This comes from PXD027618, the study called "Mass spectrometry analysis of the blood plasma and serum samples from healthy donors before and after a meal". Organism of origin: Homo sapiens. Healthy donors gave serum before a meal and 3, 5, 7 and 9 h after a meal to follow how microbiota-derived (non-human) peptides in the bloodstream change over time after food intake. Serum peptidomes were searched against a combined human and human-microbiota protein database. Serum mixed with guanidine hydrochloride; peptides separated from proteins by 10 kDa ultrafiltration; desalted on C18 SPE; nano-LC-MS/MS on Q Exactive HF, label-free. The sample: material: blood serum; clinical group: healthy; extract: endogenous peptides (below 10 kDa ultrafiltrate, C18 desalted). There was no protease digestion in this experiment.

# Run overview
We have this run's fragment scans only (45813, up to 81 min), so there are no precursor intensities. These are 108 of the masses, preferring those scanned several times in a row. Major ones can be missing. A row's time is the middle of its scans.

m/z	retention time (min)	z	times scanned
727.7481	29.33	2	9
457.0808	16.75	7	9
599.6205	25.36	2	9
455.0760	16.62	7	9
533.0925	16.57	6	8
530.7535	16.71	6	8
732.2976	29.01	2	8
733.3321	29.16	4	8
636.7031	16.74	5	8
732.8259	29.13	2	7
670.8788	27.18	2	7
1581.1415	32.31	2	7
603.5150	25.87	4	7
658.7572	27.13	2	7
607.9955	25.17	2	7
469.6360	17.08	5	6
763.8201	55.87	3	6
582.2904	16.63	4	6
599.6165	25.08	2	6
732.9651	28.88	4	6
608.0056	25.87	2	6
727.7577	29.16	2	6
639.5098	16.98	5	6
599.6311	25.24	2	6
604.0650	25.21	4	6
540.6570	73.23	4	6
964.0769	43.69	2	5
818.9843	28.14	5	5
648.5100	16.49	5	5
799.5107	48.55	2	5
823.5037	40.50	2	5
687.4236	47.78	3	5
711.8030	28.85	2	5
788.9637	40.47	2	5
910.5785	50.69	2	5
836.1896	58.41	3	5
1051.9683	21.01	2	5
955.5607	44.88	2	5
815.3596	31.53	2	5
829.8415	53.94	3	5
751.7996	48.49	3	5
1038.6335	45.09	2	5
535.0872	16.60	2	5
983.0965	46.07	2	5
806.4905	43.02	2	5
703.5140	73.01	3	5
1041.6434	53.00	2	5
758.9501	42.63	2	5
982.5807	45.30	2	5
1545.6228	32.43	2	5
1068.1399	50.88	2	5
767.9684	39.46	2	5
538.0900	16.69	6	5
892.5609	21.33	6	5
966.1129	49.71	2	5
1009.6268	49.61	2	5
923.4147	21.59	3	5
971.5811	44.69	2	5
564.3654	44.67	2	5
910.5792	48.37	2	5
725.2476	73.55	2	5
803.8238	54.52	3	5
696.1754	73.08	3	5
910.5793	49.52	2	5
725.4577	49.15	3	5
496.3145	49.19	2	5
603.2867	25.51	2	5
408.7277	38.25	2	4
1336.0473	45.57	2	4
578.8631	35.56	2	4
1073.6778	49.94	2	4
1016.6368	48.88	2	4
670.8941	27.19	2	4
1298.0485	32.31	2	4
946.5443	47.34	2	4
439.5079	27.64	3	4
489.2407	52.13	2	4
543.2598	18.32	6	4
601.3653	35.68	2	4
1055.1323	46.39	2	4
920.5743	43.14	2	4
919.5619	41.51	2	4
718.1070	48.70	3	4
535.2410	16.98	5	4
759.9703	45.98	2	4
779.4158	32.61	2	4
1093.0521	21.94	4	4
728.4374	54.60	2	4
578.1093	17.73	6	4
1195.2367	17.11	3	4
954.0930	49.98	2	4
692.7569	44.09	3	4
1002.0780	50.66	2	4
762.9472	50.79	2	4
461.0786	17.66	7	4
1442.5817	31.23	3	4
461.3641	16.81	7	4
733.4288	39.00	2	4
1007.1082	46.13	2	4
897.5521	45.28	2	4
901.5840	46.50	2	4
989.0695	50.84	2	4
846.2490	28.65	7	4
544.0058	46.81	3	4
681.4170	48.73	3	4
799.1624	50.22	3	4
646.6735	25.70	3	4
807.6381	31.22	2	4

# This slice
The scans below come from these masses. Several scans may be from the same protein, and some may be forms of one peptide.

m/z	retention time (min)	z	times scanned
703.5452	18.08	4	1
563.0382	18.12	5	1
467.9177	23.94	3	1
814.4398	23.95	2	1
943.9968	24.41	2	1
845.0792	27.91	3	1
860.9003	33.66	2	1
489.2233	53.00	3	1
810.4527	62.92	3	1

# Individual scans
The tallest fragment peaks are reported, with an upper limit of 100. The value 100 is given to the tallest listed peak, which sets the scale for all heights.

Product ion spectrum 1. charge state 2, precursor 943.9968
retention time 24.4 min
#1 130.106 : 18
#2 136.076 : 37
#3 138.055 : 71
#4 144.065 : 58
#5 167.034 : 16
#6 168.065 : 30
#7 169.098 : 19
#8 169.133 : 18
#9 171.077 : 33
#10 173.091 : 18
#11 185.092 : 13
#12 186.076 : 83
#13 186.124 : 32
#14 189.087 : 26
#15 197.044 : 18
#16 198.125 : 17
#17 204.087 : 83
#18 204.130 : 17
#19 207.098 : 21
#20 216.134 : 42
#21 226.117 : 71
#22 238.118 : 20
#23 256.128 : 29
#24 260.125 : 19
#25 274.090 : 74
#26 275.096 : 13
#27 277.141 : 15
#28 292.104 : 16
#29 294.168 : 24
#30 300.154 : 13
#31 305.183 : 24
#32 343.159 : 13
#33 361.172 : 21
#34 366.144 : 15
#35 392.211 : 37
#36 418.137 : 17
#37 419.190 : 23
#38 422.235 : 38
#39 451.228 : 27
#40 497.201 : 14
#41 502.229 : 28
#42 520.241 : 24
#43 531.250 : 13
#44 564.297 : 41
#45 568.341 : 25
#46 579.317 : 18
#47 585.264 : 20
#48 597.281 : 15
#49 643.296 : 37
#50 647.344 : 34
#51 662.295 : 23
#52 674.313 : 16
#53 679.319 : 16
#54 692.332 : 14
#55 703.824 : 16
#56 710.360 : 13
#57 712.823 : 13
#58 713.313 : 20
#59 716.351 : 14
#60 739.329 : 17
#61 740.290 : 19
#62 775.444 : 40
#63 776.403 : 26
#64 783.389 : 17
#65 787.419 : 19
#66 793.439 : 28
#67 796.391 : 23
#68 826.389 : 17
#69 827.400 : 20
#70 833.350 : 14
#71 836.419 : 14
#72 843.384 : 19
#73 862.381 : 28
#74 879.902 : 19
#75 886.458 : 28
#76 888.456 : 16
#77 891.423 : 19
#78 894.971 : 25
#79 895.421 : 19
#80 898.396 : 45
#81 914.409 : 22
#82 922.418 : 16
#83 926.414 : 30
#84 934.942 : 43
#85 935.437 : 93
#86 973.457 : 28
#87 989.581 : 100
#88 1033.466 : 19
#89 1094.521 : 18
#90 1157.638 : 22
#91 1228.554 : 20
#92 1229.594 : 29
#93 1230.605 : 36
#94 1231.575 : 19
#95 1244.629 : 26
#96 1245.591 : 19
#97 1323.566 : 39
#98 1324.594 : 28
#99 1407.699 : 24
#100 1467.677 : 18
Fragment annotation: 207.098 y2 +ST | 643.296 y6 | 898.396 y9 +PAS | 1094.521 y11 +PV | 568.341 b5 | 793.439 b7 +PQ | 989.581 b9 +PV | 1157.638 b11 +PA | 579.317 b11^2 | 1407.699 b13 +SY | 189.087 y2-H2O | 260.125 y3-H2O | 361.172 y4-H2O | 775.444 b7-H2O | 776.403 b7-NH3 | 796.391 b15-H2O^2 | 934.942 parent-H2O^2 | 935.437 parent-NH3^2 | 136.076 immonium Y
Proposed peptides:
1) TLKPQPQPVPASYTTAST [highly likely]

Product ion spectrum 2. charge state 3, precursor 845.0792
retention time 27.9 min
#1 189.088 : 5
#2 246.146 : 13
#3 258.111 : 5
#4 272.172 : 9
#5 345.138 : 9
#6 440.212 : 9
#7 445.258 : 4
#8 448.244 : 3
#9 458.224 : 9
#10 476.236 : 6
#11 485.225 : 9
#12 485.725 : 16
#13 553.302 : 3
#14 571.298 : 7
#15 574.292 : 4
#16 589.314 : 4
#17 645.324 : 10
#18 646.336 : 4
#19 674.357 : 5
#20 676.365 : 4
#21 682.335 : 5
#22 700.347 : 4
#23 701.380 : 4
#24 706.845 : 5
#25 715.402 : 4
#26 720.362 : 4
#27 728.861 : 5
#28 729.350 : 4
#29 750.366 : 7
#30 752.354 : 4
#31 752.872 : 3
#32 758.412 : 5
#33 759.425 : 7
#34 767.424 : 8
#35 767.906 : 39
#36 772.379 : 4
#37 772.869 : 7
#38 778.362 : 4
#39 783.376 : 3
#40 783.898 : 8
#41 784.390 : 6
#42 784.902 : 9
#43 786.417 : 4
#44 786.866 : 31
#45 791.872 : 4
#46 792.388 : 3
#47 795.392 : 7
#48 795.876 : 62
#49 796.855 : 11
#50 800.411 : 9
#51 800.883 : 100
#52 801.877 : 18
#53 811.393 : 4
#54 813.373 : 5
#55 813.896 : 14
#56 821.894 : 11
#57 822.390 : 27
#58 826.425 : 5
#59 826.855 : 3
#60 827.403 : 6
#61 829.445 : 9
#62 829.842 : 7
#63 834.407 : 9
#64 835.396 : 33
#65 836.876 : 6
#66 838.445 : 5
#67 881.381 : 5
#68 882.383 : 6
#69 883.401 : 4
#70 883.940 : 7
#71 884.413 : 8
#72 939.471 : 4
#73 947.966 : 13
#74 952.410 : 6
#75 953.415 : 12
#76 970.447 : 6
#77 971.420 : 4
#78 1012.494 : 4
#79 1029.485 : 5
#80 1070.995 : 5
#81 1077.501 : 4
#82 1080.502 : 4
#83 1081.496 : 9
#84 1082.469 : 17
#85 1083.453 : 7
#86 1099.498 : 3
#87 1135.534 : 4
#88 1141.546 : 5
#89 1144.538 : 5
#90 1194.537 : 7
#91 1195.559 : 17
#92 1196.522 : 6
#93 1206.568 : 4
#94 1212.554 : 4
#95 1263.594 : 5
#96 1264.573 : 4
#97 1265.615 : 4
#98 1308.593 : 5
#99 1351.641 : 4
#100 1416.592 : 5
Fragment annotation: 246.146 y2 +VQ | 476.236 y4 +TE | 884.413 b8 | 1012.494 b9 +K | 1141.546 b10 +E | 571.298 b10^2 | 676.365 b12^2 +PL | 834.407 b15^2 +NSD | 883.940 b16^2 +V | 947.966 b17^2 +Q | 1029.485 b18^2 +Y | 1144.538 b20^2 +TE | 458.224 y4-H2O | 752.354 b7-H2O | 767.906 b14-H2O^2 | 939.471 b17-NH3^2 | 1070.995 b19-H2O^2 | 1135.534 b20-H2O^2
Proposed peptides:
1) AMKPINDNKEPLNSDVQYTEVQ [highly likely]

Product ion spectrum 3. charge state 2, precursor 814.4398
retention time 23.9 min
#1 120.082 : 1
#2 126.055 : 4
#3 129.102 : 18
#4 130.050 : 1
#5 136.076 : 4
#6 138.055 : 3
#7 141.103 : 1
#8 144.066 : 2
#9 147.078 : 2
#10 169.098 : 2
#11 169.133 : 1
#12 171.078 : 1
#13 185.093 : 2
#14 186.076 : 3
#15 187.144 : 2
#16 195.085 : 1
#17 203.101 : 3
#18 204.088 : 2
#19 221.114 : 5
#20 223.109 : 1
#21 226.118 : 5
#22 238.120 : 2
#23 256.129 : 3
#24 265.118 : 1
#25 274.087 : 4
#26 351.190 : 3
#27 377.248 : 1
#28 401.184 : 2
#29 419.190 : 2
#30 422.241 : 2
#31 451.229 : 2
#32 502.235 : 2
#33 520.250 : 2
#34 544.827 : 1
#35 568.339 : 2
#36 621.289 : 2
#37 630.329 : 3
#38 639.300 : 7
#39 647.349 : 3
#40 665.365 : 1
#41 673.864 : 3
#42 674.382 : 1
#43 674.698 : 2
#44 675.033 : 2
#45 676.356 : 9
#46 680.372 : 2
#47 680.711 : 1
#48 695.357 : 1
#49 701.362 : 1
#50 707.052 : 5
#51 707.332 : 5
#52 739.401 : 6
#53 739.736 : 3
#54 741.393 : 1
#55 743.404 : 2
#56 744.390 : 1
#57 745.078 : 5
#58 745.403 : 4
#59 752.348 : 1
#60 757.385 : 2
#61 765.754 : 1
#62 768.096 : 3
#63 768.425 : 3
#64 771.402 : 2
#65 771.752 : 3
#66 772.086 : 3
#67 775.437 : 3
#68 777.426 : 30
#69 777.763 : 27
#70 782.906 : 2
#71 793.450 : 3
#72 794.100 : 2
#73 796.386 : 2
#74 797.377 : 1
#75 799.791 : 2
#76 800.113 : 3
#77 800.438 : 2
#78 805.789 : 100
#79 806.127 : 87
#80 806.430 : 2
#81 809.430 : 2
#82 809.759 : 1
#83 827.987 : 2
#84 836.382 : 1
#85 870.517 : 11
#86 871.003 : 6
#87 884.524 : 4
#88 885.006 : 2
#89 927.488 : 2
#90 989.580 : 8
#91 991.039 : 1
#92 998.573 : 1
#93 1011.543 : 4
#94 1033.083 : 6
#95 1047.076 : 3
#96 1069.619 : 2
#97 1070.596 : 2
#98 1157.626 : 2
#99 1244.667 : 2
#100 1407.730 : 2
Compared with scan 1, the neutral mass is about 259.11 Da lighter. Shared peaks include that scan's b5, b7, b9, b11 and b13.
Fragment annotation: 221.114 y2 +TT | 639.300 y6 | 568.339 b5 | 665.365 b6 +P | 793.450 b7 +Q | 989.580 b9 +PV | 1157.626 b11 +PA | 1244.667 b12 +S | 1407.730 b13 +Y | 203.101 y2-H2O | 621.289 y6-H2O | 775.437 b7-H2O | 1069.619 b10-NH3 | 695.357 b13-H2O^2 | 187.144 a2 | 136.076 immonium Y
Proposed peptides:
1) TLKPQPQPVPASYTT [highly likely]

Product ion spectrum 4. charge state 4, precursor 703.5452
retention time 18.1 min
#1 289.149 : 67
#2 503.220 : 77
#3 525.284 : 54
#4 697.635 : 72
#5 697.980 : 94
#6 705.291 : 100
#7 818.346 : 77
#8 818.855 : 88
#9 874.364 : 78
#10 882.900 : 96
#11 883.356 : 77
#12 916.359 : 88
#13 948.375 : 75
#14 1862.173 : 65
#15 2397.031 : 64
Fragment annotation: 525.284 y4 | 818.346 y14^2 | 882.900 y15^2 +E | 948.375 y16^2 +M | 503.220 b4 | 705.291 b6 +SD | 916.359 b8 +PN | 874.364 y15-NH3^2 | 818.855 y14^2 13C
Proposed peptides:
1) NEKMSDPNMEANSHYGHNDDVRNH [highly likely]

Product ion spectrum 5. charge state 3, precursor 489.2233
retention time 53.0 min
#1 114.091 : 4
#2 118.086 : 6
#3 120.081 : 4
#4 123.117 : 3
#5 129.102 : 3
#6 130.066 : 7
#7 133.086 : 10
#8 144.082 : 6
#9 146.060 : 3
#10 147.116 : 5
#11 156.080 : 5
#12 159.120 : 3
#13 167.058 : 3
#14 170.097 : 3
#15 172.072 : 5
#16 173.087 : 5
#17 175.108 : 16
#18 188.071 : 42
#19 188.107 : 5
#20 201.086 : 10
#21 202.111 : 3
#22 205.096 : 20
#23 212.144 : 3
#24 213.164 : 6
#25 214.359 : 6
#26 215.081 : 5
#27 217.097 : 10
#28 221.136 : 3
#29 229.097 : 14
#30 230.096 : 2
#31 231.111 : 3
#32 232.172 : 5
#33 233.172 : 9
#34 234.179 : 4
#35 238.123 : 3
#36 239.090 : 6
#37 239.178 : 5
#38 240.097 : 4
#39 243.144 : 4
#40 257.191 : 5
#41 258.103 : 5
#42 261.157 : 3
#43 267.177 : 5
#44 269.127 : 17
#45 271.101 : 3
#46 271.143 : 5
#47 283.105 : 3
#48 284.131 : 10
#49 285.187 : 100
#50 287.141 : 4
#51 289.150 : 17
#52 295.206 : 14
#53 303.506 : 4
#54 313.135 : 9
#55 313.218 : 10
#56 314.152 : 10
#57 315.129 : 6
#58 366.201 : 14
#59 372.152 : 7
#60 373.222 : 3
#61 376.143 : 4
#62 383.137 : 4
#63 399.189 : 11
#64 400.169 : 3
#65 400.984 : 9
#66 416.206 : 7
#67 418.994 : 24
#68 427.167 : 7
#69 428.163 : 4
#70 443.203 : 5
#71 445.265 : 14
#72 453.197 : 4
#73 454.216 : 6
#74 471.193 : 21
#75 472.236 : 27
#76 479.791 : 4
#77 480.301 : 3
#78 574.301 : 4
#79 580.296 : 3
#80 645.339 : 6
Fragment annotation: 156.080 y1 +H | 172.072 b3 +GGG | 229.097 b4 +G | 400.169 b7 +GGG | 144.082 a3 | 230.096 b4 13C
Proposed peptides:
1) GGGGGGGGGGGGGAAGAGGALH [about even]
2) QPDSSNHSVSPDPV [less likely]
Another sequence also explains some of the peaks.

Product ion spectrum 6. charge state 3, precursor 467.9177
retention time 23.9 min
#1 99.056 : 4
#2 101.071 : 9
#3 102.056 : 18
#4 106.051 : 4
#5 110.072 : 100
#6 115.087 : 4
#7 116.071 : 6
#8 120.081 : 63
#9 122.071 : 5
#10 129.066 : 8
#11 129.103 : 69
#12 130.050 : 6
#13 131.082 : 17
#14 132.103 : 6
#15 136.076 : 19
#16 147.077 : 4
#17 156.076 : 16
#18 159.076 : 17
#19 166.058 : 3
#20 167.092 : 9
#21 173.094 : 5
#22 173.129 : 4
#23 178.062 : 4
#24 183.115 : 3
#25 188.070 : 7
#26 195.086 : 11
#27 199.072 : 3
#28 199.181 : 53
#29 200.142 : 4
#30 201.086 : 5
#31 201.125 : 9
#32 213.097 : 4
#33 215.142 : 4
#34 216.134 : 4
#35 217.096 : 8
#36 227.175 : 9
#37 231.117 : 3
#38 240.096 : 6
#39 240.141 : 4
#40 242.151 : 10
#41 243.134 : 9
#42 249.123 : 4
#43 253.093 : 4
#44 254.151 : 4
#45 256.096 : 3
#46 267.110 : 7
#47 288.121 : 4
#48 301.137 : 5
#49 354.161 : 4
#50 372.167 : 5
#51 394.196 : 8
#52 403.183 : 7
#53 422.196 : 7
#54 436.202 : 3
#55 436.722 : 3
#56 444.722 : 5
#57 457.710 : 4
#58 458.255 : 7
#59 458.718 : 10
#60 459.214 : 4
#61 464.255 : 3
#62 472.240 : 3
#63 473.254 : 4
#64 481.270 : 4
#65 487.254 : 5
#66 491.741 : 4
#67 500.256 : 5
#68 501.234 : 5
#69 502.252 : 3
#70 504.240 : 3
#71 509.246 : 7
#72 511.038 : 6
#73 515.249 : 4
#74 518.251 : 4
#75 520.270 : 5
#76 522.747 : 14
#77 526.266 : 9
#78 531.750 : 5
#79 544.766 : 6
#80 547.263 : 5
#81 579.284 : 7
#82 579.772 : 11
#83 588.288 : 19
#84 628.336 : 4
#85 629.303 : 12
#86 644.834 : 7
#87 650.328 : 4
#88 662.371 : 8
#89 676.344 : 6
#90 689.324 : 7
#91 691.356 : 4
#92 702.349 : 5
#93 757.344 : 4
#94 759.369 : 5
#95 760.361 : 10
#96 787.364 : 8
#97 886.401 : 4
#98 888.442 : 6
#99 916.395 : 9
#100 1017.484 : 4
Fragment annotation: 132.103 y1 +L | 526.266 y4 +HEQ | 689.324 y5 +Y | 760.361 y6 +A | 888.442 y7 +K | 444.722 y7^2 | 1017.484 y8 +E | 509.246 y8^2 | 544.766 y9^2 +A | 588.288 y10^2 +S | 644.834 y11^2 +I | 227.175 b2 +II | 242.151 y2-H2O | 243.134 y2-NH3 | 372.167 y3-NH3 | 436.202 y7-NH3^2 | 500.256 y8-H2O^2 | 579.284 y10-H2O^2 | 579.772 y10-NH3^2 | 199.181 a2 | 288.121 internal SAE | 101.071 immonium Q | 102.056 immonium E | 110.072 immonium H | 136.076 immonium Y
Proposed peptides:
1) IISAEKAYHEQL [almost certain]

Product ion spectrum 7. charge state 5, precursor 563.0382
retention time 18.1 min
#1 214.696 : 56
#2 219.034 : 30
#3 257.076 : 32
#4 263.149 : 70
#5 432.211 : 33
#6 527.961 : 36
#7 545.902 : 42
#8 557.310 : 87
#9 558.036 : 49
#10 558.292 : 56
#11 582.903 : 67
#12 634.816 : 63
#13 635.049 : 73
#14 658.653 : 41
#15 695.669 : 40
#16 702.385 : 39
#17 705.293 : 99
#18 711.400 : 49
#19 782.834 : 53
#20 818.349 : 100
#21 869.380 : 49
Fragment annotation: 263.149 y4^2 | 869.380 y7 +NDD | 782.834 y13^2 | 818.349 y14^2 +A | 545.902 y14^3 | 705.293 b6
Proposed peptides:
1) NEKMSDPNMEANSHYGHNDDVRNH [about even]

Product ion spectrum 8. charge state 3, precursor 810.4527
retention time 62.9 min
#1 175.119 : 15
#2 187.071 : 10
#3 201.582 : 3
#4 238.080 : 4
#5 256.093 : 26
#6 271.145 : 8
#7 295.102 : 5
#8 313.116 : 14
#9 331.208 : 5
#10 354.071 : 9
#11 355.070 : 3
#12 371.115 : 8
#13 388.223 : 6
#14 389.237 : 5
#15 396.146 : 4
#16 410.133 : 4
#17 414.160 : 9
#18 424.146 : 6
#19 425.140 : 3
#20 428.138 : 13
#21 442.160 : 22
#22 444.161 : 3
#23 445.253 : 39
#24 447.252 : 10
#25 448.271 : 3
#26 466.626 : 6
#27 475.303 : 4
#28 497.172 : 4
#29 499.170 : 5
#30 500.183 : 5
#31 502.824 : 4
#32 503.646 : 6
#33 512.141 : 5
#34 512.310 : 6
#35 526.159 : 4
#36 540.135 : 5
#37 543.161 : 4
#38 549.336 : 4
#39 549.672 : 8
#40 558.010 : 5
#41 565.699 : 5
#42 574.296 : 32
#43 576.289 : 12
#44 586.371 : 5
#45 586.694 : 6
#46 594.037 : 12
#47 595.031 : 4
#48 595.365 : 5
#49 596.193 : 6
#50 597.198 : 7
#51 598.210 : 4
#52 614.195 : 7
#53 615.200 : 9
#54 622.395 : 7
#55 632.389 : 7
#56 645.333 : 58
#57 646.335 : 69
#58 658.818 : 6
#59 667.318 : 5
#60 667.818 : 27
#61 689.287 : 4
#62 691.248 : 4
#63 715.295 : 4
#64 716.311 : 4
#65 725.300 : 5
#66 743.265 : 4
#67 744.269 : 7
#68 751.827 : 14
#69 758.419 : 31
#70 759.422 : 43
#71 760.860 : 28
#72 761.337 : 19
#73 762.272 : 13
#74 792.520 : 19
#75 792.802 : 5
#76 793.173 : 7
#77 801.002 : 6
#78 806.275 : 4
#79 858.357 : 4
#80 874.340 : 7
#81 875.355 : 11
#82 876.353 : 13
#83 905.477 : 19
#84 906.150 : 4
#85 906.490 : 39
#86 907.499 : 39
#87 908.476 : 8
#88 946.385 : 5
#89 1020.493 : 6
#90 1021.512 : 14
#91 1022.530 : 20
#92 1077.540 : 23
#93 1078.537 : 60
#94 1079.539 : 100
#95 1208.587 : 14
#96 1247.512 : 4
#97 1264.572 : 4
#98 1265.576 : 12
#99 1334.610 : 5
Fragment annotation: 175.119 y1 +R | 331.208 y2 +R | 445.253 y3 +N | 574.296 y4 +E | 905.477 y7 +ALM[Oxidation] | 667.318 y10^2 +WNK | 759.422 y12^2 +LA | 658.818 y10-NH3^2 | 907.499 y15-NH3^2 | 1021.512 y17-H2O^2 | 448.271 b8-NH3^2
Proposed peptides:
1) IKKNDSLLLAWNKALM[Oxidation]ENRR [more likely than not]

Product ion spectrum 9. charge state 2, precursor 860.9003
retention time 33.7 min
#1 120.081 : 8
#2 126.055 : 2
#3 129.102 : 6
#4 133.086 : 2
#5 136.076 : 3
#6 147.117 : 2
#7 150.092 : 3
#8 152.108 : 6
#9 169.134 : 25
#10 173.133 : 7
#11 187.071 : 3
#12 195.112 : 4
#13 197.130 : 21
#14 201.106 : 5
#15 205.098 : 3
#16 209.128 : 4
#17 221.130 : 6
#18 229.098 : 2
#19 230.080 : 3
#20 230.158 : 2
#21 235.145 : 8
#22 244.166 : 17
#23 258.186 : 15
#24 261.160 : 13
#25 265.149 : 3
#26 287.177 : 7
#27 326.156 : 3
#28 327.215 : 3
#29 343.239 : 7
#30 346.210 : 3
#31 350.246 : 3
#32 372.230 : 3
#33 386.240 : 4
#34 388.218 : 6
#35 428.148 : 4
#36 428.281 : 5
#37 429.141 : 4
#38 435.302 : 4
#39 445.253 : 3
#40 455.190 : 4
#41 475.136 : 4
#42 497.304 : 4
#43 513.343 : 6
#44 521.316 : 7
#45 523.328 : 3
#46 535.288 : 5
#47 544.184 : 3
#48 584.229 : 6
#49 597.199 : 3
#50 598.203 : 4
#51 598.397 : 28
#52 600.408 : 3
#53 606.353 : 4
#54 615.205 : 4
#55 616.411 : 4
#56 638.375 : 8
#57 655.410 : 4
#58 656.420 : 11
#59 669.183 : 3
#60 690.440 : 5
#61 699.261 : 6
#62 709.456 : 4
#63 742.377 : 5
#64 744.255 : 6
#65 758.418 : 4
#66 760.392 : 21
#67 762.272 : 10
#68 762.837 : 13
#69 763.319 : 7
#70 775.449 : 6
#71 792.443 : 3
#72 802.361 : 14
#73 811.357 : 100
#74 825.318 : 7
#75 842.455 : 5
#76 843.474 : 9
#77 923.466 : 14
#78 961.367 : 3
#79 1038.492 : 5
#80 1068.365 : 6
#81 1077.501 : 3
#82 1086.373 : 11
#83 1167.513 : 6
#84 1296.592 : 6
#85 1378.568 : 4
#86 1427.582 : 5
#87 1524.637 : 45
Fragment annotation: 147.117 y1 +K | 244.166 y2 +P | 388.218 y4 +GS | 535.288 y5 +F | 760.392 y7 +PQ | 923.466 y8 +Y | 1038.492 y9 +D | 1167.513 y10 +E | 1296.592 y11 +E | 1427.582 y12 +M | 1524.637 y13 +P | 762.837 y13^2 | 811.357 y14^2 +P | 197.130 b2 +VP | 961.367 b8 | 129.102 y1-H2O | 742.377 y7-H2O | 802.361 y14-H2O^2 | 169.134 a2 | 195.112 internal PP | 201.106 internal PM-CO | 205.098 internal FG | 229.098 internal PM | 326.156 internal PPM | 455.190 internal PPME | 584.229 internal PPMEE | 699.261 internal PPMEED | 120.081 immonium F | 136.076 immonium Y
Proposed peptides:
1) VPPMEEDYPQFGSPK [almost certain]

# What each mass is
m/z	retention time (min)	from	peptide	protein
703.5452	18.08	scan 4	NEKMSDPNMEANSHYGHNDDVRNH	PECAM1
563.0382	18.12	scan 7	NEKMSDPNMEANSHYGHNDDVRNH (uncertain)	PECAM1, if the peptide is right
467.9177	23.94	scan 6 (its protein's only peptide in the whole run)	IISAEKAYHEQL	TUBA8 (rests on one peptide)
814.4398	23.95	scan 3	TLKPQPQPVPASYTT	LPP
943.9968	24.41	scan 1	TLKPQPQPVPASYTTAST	LPP
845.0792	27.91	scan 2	AMKPINDNKEPLNSDVQYTEVQ	PECAM1
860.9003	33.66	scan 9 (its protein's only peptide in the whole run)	VPPMEEDYPQFGSPK	SERPINF2 (rests on one peptide)
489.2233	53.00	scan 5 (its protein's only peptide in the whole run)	GGGGGGGGGGGGGAAGAGGALH (uncertain)	MAF, if the peptide is right (rests on one peptide)
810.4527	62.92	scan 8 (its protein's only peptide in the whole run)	IKKNDSLLLAWNKALM[Oxidation]ENRR (uncertain)	TRANK1, if the peptide is right (rests on one peptide)

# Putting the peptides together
- Scans 1 and 3: 2 peptides of Lipoma-preferred partner (LPP, Q93052). These scans cover residues 198-215 of its 612 residues.
- Scans 2 and 4: 2 peptides of Platelet endothelial cell adhesion molecule (PECAM1, P16284). These scans cover residues 649-694 of its 738 residues. Scan 7 may belong here too.